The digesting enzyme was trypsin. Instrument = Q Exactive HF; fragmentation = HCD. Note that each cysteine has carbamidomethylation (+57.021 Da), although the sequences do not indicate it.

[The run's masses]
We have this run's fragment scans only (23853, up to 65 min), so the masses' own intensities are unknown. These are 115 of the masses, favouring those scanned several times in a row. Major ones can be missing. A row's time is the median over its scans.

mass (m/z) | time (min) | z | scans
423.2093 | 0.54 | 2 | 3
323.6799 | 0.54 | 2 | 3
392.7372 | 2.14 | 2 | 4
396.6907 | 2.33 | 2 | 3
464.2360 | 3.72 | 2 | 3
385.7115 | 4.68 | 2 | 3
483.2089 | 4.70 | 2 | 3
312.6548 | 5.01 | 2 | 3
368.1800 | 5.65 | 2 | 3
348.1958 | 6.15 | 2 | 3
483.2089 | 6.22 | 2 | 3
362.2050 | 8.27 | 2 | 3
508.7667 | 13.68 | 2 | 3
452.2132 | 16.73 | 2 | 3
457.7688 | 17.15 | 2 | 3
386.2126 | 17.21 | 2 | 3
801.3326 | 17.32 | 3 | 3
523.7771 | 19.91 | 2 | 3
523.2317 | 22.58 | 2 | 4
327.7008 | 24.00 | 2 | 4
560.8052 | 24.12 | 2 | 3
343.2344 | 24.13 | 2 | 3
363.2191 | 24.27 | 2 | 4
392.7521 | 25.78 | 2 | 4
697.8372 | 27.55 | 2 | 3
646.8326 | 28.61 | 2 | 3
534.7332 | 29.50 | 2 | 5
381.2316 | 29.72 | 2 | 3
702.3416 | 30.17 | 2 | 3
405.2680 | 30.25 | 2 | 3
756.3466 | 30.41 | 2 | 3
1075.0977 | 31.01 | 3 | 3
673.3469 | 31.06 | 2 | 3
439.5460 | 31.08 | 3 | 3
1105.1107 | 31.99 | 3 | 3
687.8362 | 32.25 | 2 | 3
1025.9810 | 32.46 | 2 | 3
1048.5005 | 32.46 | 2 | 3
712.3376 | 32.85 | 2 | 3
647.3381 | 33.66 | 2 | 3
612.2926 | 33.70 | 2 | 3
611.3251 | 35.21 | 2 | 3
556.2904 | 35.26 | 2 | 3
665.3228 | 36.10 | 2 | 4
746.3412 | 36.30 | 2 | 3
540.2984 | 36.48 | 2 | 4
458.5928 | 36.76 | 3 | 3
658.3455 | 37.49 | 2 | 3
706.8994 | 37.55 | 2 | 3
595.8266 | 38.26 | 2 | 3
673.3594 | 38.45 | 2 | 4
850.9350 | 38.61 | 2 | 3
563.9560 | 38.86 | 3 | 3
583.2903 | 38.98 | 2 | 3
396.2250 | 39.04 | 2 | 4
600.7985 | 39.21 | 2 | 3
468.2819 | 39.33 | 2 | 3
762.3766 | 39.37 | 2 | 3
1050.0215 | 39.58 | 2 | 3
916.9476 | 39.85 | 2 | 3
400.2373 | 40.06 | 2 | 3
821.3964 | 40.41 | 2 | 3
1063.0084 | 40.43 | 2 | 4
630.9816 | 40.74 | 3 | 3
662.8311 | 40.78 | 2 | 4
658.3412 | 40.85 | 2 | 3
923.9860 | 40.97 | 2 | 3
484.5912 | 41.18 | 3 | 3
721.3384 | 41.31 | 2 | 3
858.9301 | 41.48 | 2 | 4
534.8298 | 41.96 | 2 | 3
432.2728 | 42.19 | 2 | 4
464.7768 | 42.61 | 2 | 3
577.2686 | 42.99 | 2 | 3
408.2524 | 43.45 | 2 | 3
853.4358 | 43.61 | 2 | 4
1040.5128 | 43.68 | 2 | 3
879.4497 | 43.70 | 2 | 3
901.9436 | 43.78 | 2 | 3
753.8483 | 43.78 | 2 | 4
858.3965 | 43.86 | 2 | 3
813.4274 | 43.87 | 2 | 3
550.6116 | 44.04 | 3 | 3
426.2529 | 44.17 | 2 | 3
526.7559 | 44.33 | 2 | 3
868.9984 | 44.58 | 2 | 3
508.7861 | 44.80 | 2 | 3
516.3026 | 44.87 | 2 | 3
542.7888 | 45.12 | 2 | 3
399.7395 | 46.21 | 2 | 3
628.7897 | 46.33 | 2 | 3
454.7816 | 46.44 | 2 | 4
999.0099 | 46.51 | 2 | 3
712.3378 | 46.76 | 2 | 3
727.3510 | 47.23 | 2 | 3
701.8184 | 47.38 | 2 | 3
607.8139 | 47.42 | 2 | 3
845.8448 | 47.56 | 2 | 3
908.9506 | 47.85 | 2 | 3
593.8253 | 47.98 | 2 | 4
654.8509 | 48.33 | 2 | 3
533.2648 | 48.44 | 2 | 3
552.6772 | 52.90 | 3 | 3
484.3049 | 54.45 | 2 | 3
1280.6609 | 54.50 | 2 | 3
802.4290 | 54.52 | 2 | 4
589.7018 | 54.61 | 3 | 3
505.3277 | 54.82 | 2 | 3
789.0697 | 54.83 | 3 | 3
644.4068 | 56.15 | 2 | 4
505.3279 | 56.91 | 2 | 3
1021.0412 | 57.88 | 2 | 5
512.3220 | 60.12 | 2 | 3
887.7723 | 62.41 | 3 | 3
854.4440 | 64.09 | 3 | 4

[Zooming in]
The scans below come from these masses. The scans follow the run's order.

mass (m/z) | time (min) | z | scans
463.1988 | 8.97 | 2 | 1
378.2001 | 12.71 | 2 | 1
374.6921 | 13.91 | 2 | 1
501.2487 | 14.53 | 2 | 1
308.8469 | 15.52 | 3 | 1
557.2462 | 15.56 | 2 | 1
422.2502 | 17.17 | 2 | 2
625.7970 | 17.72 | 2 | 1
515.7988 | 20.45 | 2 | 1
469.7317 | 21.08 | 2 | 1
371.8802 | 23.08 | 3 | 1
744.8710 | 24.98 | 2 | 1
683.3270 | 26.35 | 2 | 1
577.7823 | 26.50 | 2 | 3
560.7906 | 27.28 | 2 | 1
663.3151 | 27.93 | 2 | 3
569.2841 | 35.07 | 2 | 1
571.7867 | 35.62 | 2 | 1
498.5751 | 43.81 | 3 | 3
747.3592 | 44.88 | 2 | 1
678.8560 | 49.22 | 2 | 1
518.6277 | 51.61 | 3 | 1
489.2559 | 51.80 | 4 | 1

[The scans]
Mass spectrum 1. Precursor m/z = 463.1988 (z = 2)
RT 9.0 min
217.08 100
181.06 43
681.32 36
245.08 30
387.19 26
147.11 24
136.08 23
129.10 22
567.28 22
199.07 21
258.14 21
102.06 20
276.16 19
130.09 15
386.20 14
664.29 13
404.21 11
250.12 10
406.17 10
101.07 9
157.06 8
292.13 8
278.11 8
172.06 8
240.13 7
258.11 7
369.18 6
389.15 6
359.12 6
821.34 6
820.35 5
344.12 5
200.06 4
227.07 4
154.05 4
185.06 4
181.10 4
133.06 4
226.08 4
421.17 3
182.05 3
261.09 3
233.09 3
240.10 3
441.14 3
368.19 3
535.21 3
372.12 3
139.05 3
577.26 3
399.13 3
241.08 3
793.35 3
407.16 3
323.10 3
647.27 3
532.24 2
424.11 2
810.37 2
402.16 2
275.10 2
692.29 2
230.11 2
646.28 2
Identified fragments:
- y1+, 147.11
- y2+, 276.16
- y3+, 404.21
- y4+, 567.28
- y5+, 681.32
- y6+, 810.37
- b2+, 245.08
- b3+, 359.12
- y1-H2O+, 129.10
- y1-NH3+, 130.09
- y2-H2O+, 258.14
- y3-H2O+, 386.20
- y3-NH3+, 387.19
- y5-NH3+, 664.29
- b2-H2O+, 227.07
- a2+, 217.08
- int QE-CO, 230.11
- int QE-H2O, 240.10
- int NY-CO, 250.12
- int QE, 258.11
- int NY, 278.11
- int YQ, 292.13
- int NYQ, 406.17
- int YQE, 421.17
- int ENYQ, 535.21
- imm(Q), 101.07
- imm(E), 102.06
- imm(Y), 136.08
Match: DENYQEK
How sure: 99%

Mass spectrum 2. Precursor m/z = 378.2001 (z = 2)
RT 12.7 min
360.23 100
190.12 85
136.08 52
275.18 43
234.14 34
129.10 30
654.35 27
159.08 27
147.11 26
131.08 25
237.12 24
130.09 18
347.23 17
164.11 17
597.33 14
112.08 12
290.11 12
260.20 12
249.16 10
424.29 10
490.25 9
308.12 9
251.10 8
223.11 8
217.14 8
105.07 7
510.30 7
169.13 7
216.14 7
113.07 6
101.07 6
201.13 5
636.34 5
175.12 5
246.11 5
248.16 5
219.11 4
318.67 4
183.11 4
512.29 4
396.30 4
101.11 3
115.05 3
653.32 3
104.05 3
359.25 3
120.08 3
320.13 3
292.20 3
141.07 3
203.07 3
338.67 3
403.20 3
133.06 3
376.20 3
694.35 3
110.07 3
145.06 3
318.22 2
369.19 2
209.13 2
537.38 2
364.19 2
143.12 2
Identified fragments:
- y1+, 147.11
- y2+, 234.14
- y3+, 347.23
- y4+, 510.30
- y5+, 597.33
- y6+, 654.35
- b2+, 159.08
- b3+, 246.11
- y1-H2O+, 129.10
- y1-NH3+, 130.09
- y2-H2O+, 216.14
- y6-H2O+, 636.34
- y6-H2O++, 318.67
- b2-H2O+, 141.07
- a2+, 131.08
- precursor-H2O++, 369.19
- int GSY-H2O, 290.11
- int GSY, 308.12
- imm(K), 101.11
- imm(Y), 136.08
Match: TGSYLSK
How sure: 99%

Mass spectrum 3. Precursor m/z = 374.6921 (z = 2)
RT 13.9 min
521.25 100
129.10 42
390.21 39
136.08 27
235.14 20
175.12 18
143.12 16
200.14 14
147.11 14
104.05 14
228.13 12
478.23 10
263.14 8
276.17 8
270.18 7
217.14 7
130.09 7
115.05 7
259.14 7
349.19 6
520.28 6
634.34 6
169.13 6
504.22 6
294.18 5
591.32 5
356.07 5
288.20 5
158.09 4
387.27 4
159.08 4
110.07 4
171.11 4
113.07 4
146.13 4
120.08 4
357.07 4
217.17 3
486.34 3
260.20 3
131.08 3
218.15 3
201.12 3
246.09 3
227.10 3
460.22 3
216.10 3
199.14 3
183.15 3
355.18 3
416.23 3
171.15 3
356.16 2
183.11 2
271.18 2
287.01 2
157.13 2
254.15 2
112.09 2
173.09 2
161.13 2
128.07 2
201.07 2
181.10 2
Identified fragments:
- y1+, 175.12
- y2+, 276.17
- y3+, 390.21
- y4+, 521.25
- y5+, 634.34
- b2+, 115.05
- b3+, 228.13
- y1-NH3+, 158.09
- y2-NH3+, 259.14
- y4-NH3+, 504.22
- a3+, 200.14
- int GI-CO, 143.12
- int GI, 171.11
- int NT, 216.10
- int MN, 246.09
- int IMNT, 460.22
- imm(M), 104.05
- imm(R-NH3), 112.09
Match: GGIMNTR
How sure: 98%

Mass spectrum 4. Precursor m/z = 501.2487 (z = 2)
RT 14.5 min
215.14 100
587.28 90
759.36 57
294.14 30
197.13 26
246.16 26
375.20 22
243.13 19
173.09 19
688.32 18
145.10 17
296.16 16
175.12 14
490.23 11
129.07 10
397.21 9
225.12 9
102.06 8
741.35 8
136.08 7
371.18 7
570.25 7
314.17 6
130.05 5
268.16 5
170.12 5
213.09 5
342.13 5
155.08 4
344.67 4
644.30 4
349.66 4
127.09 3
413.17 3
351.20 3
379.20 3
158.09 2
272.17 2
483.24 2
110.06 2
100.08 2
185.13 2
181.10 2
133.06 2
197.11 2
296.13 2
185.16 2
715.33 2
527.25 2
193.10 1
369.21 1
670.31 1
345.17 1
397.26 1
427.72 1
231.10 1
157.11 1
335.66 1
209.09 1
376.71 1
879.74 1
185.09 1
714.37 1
Identified fragments:
- y1+, 175.12
- y2+, 246.16
- y3+, 375.20
- y4+, 490.23
- y5+, 587.28
- y5++, 294.14
- y6+, 688.32
- y6++, 344.67
- y7+, 759.36
- b2+, 243.13
- b3+, 314.17
- y1-H2O+, 157.11
- y1-NH3+, 158.09
- y5-NH3+, 570.25
- y6-H2O+, 670.31
- y6-H2O++, 335.66
- y7-H2O+, 741.35
- y7-H2O++, 371.18
- y8-H2O++, 427.72
- b2-H2O+, 225.12
- b3-H2O+, 296.16
- b4-H2O+, 397.21
- a1+, 102.06
- a2+, 215.14
- int AT-CO, 145.10
- int AT-H2O, 155.08
- int AT, 173.09
- int PD-CO, 185.09
- int IA, 185.13
- int PD, 213.09
- int PDE, 342.13
- int PDEA, 413.17
Match: EIATPDEAR
How sure: 99%

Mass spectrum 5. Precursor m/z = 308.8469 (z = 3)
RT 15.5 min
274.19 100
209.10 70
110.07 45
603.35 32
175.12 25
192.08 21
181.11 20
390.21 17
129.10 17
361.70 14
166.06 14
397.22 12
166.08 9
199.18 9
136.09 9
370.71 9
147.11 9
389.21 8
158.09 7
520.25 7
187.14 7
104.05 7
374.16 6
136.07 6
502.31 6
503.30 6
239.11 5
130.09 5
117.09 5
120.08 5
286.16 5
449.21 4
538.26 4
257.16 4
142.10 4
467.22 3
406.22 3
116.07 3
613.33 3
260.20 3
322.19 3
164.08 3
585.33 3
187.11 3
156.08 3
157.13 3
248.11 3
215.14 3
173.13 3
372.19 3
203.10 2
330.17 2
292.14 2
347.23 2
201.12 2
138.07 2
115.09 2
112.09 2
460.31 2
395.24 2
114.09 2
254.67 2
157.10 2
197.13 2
Identified fragments:
- y1+, 175.12
- y2+, 274.19
- y3+, 389.21
- y5+, 603.35
- y6++, 370.71
- y7++, 406.22
- b3+, 322.19
- y1-NH3+, 158.09
- y2-NH3+, 257.16
- y3-NH3+, 372.19
- y5-H2O+, 585.33
- y6-H2O++, 361.70
- y7-H2O++, 397.22
- a2+, 157.13
- int AH-CO, 181.11
- int TL-CO, 187.14
- int TL-H2O, 197.13
- int AH, 209.10
- int TL, 215.14
- int HT, 239.11
- int TLD, 330.17
- int HTLD, 467.22
- imm(H), 110.07
- imm(R-NH3), 112.09
Match: IAHTLDVR
How sure: 99%

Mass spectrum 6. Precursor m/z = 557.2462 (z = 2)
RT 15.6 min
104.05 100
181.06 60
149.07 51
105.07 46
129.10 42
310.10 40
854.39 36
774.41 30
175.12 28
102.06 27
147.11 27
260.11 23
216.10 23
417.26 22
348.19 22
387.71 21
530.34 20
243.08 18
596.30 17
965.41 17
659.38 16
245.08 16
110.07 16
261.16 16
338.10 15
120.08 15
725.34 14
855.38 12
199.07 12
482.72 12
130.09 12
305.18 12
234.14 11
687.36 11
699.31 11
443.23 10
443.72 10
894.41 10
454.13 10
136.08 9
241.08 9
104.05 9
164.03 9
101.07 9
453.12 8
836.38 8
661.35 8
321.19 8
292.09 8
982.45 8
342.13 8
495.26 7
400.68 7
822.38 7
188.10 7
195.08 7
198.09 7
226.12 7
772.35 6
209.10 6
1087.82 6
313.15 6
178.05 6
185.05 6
Identified fragments:
- y1+, 147.11
- y2+, 261.16
- y3+, 348.19
- y4+, 495.26
- y5+, 596.30
- y6+, 725.34
- y7+, 854.39
- y8+, 982.45
- b2+, 260.11
- y1-H2O+, 129.10
- y1-NH3+, 130.09
- y7-H2O+, 836.38
- y8-NH3+, 965.41
- y8-H2O++, 482.72
- b2-NH3+, 243.08
- imm(Q), 101.07
- imm(E), 102.06
- imm(M), 104.05
- imm(F), 120.08
Match: MQEETFSNK
How sure: 99%

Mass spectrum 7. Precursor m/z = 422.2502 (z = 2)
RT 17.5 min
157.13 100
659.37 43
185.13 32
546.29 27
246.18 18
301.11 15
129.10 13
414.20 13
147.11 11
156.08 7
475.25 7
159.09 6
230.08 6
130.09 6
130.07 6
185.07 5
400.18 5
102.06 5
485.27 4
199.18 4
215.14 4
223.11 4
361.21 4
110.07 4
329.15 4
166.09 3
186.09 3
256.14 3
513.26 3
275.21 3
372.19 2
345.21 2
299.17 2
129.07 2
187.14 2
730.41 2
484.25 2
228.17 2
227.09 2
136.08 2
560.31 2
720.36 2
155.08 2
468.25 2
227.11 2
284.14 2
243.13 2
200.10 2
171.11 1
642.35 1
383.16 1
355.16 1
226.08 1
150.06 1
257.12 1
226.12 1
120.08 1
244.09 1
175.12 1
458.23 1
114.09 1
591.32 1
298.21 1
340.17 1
Identified fragments:
- y1+, 147.11
- y2+, 246.18
- y3+, 361.21
- y4+, 475.25
- y5+, 546.29
- y6+, 659.37
- b2+, 185.13
- b3+, 298.21
- y1-H2O+, 129.10
- y1-NH3+, 130.09
- y2-H2O+, 228.17
- y4-NH3+, 458.23
- y6-NH3+, 642.35
- a2+, 157.13
- int AN, 186.09
- int ND, 230.08
- int IAN, 299.17
- int AND, 301.11
- int NDV, 329.15
- int ANDV, 400.18
- int IAND, 414.20
Match: AIIANDVK
How sure: 99%

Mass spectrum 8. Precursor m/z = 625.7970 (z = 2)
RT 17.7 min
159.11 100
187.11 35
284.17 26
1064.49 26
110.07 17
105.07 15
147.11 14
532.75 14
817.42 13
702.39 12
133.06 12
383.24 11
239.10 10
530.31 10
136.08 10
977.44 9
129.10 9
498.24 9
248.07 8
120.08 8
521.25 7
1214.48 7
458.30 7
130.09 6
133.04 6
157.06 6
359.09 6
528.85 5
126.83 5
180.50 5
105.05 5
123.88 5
Identified fragments:
- y1+, 147.11
- y2+, 284.17
- y3+, 383.24
- y4+, 530.31
- y6+, 702.39
- y7+, 817.42
- y8+, 977.44
- y9+, 1064.49
- y9++, 532.75
- b2+, 187.11
- y1-H2O+, 129.10
- y1-NH3+, 130.09
- a2+, 159.11
- int SC, 248.07
- imm(H), 110.07
- imm(F), 120.08
- imm(C(cam)), 133.04
Match: SVSCDTAFVHK
How sure: 99%

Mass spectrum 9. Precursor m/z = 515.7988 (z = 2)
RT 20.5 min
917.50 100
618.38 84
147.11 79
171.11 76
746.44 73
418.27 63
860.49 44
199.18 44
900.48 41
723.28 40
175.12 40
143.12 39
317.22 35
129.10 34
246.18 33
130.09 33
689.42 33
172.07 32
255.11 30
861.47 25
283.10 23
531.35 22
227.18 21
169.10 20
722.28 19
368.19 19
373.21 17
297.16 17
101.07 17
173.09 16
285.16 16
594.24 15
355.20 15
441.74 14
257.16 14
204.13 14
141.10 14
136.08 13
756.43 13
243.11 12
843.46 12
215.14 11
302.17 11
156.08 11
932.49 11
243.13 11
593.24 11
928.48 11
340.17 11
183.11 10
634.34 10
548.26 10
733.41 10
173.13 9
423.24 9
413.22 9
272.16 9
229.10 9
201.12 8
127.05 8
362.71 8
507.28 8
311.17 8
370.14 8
Identified fragments:
- y1+, 147.11
- y2+, 246.18
- y3+, 317.22
- y4+, 418.27
- y5+, 531.35
- y6+, 618.38
- y7+, 689.42
- y8+, 746.44
- y9+, 860.49
- y10+, 917.50
- b2+, 171.11
- b3+, 285.16
- y1-H2O+, 129.10
- y1-NH3+, 130.09
- y9-NH3+, 843.46
- y10-NH3+, 900.48
- a2+, 143.12
- a3+, 257.16
- precursor-NH3++, 507.28
- int GN, 172.07
- int TA, 173.09
- int SI-CO, 173.13
- int SI-H2O, 183.11
- int SI, 201.12
- int IT, 215.14
- int GNG, 229.10
- int NGA, 243.11
- int ASI, 272.16
- int SIT, 302.17
- int ASIT, 373.21
Match: LGNGASITAVK
How sure: 99%

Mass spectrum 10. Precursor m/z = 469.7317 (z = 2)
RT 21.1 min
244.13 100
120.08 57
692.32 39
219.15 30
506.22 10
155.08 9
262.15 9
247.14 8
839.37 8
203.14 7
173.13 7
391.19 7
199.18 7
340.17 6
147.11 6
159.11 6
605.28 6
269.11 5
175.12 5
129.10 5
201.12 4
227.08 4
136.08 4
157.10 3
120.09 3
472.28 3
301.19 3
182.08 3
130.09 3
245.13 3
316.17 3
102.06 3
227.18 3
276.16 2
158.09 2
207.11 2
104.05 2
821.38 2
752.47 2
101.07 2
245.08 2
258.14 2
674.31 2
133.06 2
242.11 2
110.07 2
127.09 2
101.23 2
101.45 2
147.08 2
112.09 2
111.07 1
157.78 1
Identified fragments:
- y1+, 175.12
- y2+, 262.15
- y3+, 391.19
- y4+, 506.22
- y5+, 605.28
- y6+, 692.32
- b2+, 247.14
- y1-NH3+, 158.09
- y2-NH3+, 245.13
- y6-H2O+, 674.31
- y7-H2O+, 821.38
- b3-H2O+, 316.17
- a2+, 219.15
- int DE, 245.08
- imm(E), 102.06
- imm(R-NH3), 112.09
- imm(F), 120.08
Match: VFSVDESR
How sure: 99%

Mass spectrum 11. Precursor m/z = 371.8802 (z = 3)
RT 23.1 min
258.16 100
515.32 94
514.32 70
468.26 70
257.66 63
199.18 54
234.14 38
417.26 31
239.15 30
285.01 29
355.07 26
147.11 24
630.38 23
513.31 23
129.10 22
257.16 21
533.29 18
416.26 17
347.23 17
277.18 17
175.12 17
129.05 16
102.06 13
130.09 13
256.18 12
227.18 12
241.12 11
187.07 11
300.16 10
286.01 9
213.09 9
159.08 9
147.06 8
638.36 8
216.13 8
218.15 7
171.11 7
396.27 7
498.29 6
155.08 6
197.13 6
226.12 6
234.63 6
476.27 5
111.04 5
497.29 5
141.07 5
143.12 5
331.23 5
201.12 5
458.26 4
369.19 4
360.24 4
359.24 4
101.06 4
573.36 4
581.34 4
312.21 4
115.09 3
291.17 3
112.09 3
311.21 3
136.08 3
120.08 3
Identified fragments:
- y1+, 147.11
- y2+, 234.14
- y3+, 347.23
- y4+, 476.27
- y5+, 533.29
- b2+, 256.18
- b4+, 468.26
- b4++, 234.63
- b5+, 581.34
- b5++, 291.17
- b6+, 638.36
- y1-H2O+, 129.10
- y1-NH3+, 130.09
- y2-H2O+, 216.13
- y4-H2O+, 458.26
- b2-NH3+, 239.15
- b2-NH3++, 120.08
- b4-NH3++, 226.12
- int LGE, 300.16
- int RPD, 369.19
- imm(E), 102.06
- imm(R-NH3), 112.09
Match: VRPDLGELSK
How sure: 99%

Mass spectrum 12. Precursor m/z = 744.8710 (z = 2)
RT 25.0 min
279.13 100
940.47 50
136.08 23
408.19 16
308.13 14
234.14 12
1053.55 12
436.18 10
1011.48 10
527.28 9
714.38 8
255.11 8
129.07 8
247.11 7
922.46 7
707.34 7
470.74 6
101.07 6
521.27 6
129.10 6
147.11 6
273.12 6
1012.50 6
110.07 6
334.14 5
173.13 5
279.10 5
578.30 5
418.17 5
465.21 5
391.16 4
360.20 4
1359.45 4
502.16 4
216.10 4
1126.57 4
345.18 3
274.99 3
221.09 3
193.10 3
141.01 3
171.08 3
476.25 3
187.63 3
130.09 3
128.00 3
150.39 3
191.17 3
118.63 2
Identified fragments:
- y1+, 147.11
- y2+, 234.14
- y6+, 714.38
- y8+, 940.47
- y8++, 470.74
- y9+, 1053.55
- y9++, 527.28
- b2+, 129.07
- b3+, 216.10
- b4+, 273.12
- b5+, 436.18
- y1-H2O+, 129.10
- y1-NH3+, 130.09
- y3-H2O+, 345.18
- y8-H2O+, 922.46
- b4-H2O+, 255.11
- b5-H2O+, 418.17
- a2+, 101.07
- a5+, 408.19
- int GY-CO, 193.10
- int GY, 221.09
- int SGY, 308.13
- int PEHT, 465.21
- int PEHTL, 578.30
- int PEHTLE, 707.34
- imm(H), 110.07
- imm(Y), 136.08
Match: GASGYLPEHTLESK
How sure: 99%

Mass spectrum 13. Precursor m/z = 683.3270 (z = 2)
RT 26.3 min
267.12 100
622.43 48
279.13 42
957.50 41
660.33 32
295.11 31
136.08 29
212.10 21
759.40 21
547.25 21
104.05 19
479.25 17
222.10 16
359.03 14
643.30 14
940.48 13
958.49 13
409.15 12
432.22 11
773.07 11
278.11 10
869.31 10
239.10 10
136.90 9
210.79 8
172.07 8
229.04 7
Identified fragments:
- y4+, 432.22
- y5+, 547.25
- y6+, 660.33
- y7+, 759.40
- y9+, 957.50
- y9++, 479.25
- b2+, 295.11
- b3+, 409.15
- y6-NH3+, 643.30
- y9-NH3+, 940.48
- a2+, 267.12
- int NG, 172.07
- int NP, 212.10
- int YN, 278.11
- imm(M), 104.05
- imm(Y), 136.08
Match: MYNPTVIDNNGK
How sure: 99%

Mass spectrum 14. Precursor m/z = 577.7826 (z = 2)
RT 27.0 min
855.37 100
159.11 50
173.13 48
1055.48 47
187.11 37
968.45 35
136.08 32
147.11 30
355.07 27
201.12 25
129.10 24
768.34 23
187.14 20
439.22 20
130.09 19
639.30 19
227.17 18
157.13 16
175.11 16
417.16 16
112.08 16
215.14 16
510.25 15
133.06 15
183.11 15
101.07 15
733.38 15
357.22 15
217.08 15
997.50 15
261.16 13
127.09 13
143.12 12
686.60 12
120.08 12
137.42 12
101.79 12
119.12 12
Identified fragments:
- y1+, 147.11
- y3+, 439.22
- y4+, 510.25
- y5+, 639.30
- y6+, 768.34
- y7+, 855.37
- y8+, 968.45
- y9+, 1055.48
- b2+, 187.11
- y1-H2O+, 129.10
- y1-NH3+, 130.09
- a2+, 159.11
- int SI-CO, 173.13
- int SI-H2O, 183.11
- int SI, 201.12
- int SE, 217.08
- int SEEA, 417.16
- imm(Y), 136.08
Match: VSISEEAYEK
How sure: 99%

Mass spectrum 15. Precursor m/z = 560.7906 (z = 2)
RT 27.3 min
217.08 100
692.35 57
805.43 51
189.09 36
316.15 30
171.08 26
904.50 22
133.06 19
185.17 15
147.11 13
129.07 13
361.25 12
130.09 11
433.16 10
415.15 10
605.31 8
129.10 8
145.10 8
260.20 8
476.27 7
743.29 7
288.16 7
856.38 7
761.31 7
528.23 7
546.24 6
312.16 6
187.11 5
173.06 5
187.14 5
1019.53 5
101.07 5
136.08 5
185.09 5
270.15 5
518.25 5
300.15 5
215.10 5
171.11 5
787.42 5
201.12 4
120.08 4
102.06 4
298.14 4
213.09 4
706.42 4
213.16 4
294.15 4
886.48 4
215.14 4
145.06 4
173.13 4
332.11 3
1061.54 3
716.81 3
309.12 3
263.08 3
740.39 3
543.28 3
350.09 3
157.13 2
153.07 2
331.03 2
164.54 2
Identified fragments:
- y1+, 147.11
- y2+, 260.20
- y3+, 361.25
- y4+, 476.27
- y5+, 605.31
- y6+, 692.35
- y7+, 805.43
- y8+, 904.50
- y9+, 1019.53
- b2+, 217.08
- b3+, 316.15
- y1-H2O+, 129.10
- y1-NH3+, 130.09
- y7-H2O+, 787.42
- b3-H2O+, 298.14
- a2+, 189.09
- a3+, 288.16
- int LS-CO, 173.13
- int VL-CO, 185.17
- int DV-CO, 187.11
- int TI-CO, 187.14
- int LS, 201.12
- int VL, 213.16
- int DV, 215.10
- int TI, 215.14
- int SED, 332.11
- int SEDT, 433.16
- imm(E), 102.06
Match: TDVLSEDTIK
How sure: 99%

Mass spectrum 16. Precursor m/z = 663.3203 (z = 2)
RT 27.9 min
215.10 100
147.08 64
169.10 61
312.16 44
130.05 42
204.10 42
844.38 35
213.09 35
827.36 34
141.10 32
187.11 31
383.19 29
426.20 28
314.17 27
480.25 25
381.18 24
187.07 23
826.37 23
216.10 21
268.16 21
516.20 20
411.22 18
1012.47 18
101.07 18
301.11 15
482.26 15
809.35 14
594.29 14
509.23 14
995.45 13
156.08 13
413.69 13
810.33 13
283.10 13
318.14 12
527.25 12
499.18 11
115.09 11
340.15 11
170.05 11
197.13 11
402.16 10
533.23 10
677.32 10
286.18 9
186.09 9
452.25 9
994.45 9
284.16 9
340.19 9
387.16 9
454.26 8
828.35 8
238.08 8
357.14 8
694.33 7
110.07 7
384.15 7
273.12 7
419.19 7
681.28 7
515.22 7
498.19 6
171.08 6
Identified fragments:
- y1+, 147.08
- y2+, 204.10
- y3+, 318.14
- y4+, 419.19
- y5+, 533.23
- y8+, 844.38
- y10+, 1012.47
- b2+, 215.10
- b3+, 314.17
- b4+, 411.22
- b5+, 482.26
- y1-NH3+, 130.05
- y2-H2O+, 186.09
- y2-NH3+, 187.07
- y3-NH3+, 301.11
- y4-NH3+, 402.16
- y5-H2O+, 515.22
- y5-NH3+, 516.20
- y8-H2O+, 826.37
- y8-NH3+, 827.36
- y10-NH3+, 995.45
- a2+, 187.11
- a3+, 286.18
- a5+, 454.26
- int PA-CO, 141.10
- int PA, 169.10
- int VP, 197.13
- int PD, 213.09
- int NT, 216.10
- int VPA, 268.16
- int TNG, 273.12
- int DVP, 312.16
- int PAPD, 381.18
- int DVPA, 383.19
- int NTNG, 387.16
- int PDVN, 426.20
- int PAPDV, 480.25
- int PDVNT, 527.25
- int PAPDVN, 594.29
- imm(Q), 101.07
Match: VDVPAPDVNTNGQ
How sure: 99%

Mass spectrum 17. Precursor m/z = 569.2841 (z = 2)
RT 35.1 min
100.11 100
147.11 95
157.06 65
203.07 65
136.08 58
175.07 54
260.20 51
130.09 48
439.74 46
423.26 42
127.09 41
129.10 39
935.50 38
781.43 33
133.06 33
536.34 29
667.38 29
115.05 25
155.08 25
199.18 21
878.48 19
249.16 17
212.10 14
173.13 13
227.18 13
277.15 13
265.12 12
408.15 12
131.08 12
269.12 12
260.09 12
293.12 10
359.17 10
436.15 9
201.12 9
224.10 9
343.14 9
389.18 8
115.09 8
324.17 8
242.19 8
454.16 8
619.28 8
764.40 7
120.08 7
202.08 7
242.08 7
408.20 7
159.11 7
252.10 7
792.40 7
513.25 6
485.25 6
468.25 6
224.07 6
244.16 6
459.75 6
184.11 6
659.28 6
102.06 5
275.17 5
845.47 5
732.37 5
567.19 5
Identified fragments:
- y1+, 147.11
- y2+, 260.20
- y3+, 423.26
- y4+, 536.34
- y5+, 667.38
- y6+, 781.43
- y7+, 878.48
- y7++, 439.74
- y8+, 935.50
- y8++, 468.25
- b2+, 203.07
- b3+, 260.09
- y1-H2O+, 129.10
- y1-NH3+, 130.09
- y2-H2O+, 242.19
- y6-NH3+, 764.40
- y8-NH3++, 459.75
- b3-H2O+, 242.08
- b5-NH3+, 454.16
- a2+, 175.07
- int GP-CO, 127.09
- int GP, 155.08
- int PN-CO, 184.11
- int PN, 212.10
- int LY-CO, 249.16
- int GPN, 269.12
- int LY, 277.15
- int PNM, 343.14
- int NML, 359.17
- int MLY, 408.20
- imm(Y), 136.08
Match: SDGPNMLYLK
How sure: 99%

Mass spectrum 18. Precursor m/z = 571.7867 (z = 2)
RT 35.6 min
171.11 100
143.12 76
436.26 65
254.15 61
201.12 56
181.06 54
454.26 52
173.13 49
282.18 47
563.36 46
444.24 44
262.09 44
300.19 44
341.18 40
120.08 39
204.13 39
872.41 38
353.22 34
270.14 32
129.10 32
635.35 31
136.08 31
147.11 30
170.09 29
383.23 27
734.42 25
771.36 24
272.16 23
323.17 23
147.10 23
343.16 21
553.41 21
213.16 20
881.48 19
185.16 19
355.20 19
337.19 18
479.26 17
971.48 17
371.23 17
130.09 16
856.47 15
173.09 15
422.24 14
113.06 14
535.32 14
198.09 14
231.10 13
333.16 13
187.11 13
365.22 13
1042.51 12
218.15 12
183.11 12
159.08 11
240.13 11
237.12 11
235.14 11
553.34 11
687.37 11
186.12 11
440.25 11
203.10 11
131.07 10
Identified fragments:
- y1+, 147.11
- y2+, 204.13
- y6+, 635.35
- y7+, 734.42
- y8+, 881.48
- b2+, 262.09
- y1-H2O+, 129.10
- y1-NH3+, 130.09
- y2-H2O+, 186.12
- y2-NH3+, 187.11
- b2-CH4SO+, 198.09
- imm(F), 120.08
Match: NM[Oxidation]FVANFVGK
How sure: 90%
Another precursor seems to contribute: VAVTYENFAK (2+, m/z 571.30): b2+ 171.11, y2+ 218.15, y3+ 365.22, b4+ 371.23, y4+ 479.26, y6+ 771.36, y7+ 872.41, y8+ 971.48, y9+ 1042.51

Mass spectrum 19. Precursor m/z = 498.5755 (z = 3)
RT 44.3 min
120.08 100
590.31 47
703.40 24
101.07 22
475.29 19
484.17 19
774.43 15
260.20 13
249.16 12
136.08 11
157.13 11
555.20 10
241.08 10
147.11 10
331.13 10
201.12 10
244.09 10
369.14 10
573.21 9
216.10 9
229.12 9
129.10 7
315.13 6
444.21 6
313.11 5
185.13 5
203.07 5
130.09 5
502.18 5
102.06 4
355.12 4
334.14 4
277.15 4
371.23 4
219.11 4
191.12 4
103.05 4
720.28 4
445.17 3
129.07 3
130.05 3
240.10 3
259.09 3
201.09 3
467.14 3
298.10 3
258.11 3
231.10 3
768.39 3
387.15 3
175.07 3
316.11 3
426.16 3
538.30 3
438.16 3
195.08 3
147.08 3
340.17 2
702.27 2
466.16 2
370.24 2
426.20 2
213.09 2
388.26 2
Identified fragments:
- y1+, 147.11
- y2+, 260.20
- y3+, 388.26
- y4+, 475.29
- y5+, 590.31
- y6+, 703.40
- y7+, 774.43
- b2+, 259.09
- b3+, 387.15
- b4+, 502.18
- b5+, 573.21
- b6+, 720.28
- y1-H2O+, 129.10
- y1-NH3+, 130.09
- y3-H2O+, 370.24
- y3-NH3+, 371.23
- b2-H2O+, 241.08
- b3-H2O+, 369.14
- b4-H2O+, 484.17
- b5-H2O+, 555.20
- b6-H2O+, 702.27
- a1+, 102.06
- a2+, 231.10
- int AL-CO, 157.13
- int DS-CO, 175.07
- int AL, 185.13
- int AF-CO, 191.12
- int LD-CO, 201.12
- int DS, 203.07
- int SQ, 216.10
- int AF, 219.11
- int LD, 229.12
- int EQ-H2O, 240.10
- int QD, 244.09
- int EQ, 258.11
- int DSQ-H2O, 313.11
- int QDA, 315.13
- int DSQ, 331.13
- int DAF, 334.14
- imm(Q), 101.07
- imm(F), 120.08
Match: EEQDAFALDSQLK
How sure: 99%

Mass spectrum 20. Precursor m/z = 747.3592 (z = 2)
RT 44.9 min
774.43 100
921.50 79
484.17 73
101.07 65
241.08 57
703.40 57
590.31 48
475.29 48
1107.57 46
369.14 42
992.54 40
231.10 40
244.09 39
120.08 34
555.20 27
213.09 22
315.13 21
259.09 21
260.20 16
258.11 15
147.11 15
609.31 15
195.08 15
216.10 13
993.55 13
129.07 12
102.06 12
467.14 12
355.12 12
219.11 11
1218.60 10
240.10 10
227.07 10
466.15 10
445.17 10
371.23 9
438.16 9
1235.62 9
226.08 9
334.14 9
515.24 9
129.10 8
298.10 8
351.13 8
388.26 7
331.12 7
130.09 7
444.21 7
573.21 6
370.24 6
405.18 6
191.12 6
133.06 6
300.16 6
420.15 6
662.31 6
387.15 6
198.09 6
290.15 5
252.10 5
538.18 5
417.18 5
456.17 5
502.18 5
The same neutral mass as scan 19, in a different charge state. The peaks in common include scan 19's b5+, y1+, y2+, y3+, y4+, y5+, y6+ and y7+.
Identified fragments:
- y1+, 147.11
- y2+, 260.20
- y3+, 388.26
- y4+, 475.29
- y5+, 590.31
- y6+, 703.40
- y7+, 774.43
- y8+, 921.50
- y9+, 992.54
- y10+, 1107.57
- y11+, 1235.62
- b2+, 259.09
- b3+, 387.15
- b4+, 502.18
- b5+, 573.21
- y1-H2O+, 129.10
- y1-NH3+, 130.09
- y3-H2O+, 370.24
- y3-NH3+, 371.23
- y11-NH3+, 1218.60
- y11-H2O++, 609.31
- b2-H2O+, 241.08
- b3-H2O+, 369.14
- b4-H2O+, 484.17
- b5-H2O+, 555.20
- a1+, 102.06
- a2+, 231.10
- int AF-CO, 191.12
- int SQ-H2O, 198.09
- int SQ, 216.10
- int AF, 219.11
- int EQ-H2O, 240.10
- int QD, 244.09
- int EQ, 258.11
- int AFA, 290.15
- int ALD, 300.16
- int QDA, 315.13
- int DSQ, 331.12
- int DAF, 334.14
- int DAFA, 405.18
- int LDSQ, 444.21
- imm(Q), 101.07
- imm(F), 120.08
Match: EEQDAFALDSQLK
How sure: 99%

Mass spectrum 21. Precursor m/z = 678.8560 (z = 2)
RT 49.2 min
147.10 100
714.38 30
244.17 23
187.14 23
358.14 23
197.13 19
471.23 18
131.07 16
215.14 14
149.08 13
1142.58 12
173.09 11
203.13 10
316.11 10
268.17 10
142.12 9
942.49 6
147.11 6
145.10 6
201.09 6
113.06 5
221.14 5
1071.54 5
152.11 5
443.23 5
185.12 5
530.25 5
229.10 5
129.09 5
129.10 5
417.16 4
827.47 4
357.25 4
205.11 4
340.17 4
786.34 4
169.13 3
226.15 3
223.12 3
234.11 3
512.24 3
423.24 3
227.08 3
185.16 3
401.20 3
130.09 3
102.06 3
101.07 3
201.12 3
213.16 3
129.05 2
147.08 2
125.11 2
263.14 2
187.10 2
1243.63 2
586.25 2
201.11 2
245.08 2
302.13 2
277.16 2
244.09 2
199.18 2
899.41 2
Identified fragments:
- y1+, 147.11
- y2+, 244.17
- y3+, 357.25
- y6+, 714.38
- y7+, 827.47
- y8+, 942.49
- y9+, 1071.54
- y10+, 1142.58
- y11+, 1243.63
- b2+, 215.14
- b5+, 530.25
- y1-H2O+, 129.10
- y1-NH3+, 130.09
- y2-H2O+, 226.15
- b2-H2O+, 197.13
- b3-H2O+, 268.17
- b5-H2O+, 512.24
- a2+, 187.14
- int TAE, 302.13
- int AED, 316.11
- int PME, 358.14
- int TAED, 417.16
- int IPME, 471.23
- imm(E), 102.06
Match: LTAEDIPMEIPK
How sure: 99%

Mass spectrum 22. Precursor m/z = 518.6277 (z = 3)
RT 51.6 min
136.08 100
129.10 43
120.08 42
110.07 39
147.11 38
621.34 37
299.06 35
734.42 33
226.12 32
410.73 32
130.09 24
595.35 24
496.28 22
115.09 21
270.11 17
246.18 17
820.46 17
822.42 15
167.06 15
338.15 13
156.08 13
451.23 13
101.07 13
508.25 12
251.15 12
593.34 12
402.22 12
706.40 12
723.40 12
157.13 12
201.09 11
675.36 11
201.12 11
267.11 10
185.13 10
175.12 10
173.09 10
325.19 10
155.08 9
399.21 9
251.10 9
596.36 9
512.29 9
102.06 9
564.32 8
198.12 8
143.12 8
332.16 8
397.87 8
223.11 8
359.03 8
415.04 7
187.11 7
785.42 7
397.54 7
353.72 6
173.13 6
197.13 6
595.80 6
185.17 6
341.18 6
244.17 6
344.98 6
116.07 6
Identified fragments:
- y1+, 147.11
- y2+, 246.18
- y4+, 496.28
- y5+, 595.35
- y6+, 723.40
- y7+, 820.46
- y7++, 410.73
- b2+, 185.13
- b4+, 451.23
- b4++, 226.12
- b5+, 564.32
- b6+, 621.34
- b7+, 734.42
- y1-H2O+, 129.10
- y1-NH3+, 130.09
- y7-NH3++, 402.22
- a2+, 157.13
- a6+, 593.34
- int AE-CO, 173.09
- int VS, 187.11
- int AE, 201.09
- int SY-CO, 223.11
- int SY, 251.10
- int HL, 251.15
- int EH, 267.11
- int PQV, 325.19
- int AEH, 338.15
- imm(Q), 101.07
- imm(E), 102.06
- imm(H), 110.07
- imm(Y), 136.08
Match: IAEHLGLPQVSYVK
How sure: 99%

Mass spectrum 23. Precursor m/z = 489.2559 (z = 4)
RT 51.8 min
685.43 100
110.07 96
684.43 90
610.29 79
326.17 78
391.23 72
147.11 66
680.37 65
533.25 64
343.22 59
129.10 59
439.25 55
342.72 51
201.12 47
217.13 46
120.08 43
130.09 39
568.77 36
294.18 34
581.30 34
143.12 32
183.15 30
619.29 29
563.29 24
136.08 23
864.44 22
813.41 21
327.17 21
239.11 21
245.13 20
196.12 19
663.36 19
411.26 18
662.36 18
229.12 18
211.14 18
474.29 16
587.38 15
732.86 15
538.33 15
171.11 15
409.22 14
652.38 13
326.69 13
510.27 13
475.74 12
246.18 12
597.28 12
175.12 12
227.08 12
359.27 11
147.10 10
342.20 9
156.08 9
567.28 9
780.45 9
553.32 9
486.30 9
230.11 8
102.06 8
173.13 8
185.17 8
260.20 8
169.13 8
Identified fragments:
- y1+, 147.11
- y2+, 294.18
- y3+, 391.23
- y3++, 196.12
- b2+, 229.12
- b3+, 342.20
- b7+, 813.41
- b8++, 475.74
- b9++, 533.25
- b10++, 568.77
- b11++, 619.29
- b13++, 732.86
- y1-H2O+, 129.10
- y1-NH3+, 130.09
- b11-H2O++, 610.29
- a2+, 201.12
- imm(E), 102.06
- imm(H), 110.07
- imm(F), 120.08
Match: DIIRDEAHDATLNVPFK
How sure: 99%

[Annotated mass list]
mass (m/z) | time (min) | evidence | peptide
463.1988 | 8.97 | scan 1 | DENYQEK
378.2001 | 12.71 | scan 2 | TGSYLSK
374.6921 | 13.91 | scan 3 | GGIMNTR
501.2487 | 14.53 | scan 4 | EIATPDEAR
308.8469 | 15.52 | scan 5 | IAHTLDVR
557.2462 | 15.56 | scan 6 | MQEETFSNK
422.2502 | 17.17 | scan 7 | AIIANDVK
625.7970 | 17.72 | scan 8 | SVSCDTAFVHK
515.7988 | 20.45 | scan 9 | LGNGASITAVK
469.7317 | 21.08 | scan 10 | VFSVDESR
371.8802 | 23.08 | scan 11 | VRPDLGELSK
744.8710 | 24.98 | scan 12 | GASGYLPEHTLESK
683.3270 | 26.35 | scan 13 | MYNPTVIDNNGK
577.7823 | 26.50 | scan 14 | VSISEEAYEK
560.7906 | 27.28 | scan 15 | TDVLSEDTIK
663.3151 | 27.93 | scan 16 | VDVPAPDVNTNGQ
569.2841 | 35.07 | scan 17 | SDGPNMLYLK
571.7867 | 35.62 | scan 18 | NM[Oxidation]FVANFVGK
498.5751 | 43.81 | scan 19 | EEQDAFALDSQLK
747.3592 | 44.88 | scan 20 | EEQDAFALDSQLK
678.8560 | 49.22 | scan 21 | LTAEDIPMEIPK
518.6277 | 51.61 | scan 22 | IAEHLGLPQVSYVK
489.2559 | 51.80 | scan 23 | DIIRDEAHDATLNVPFK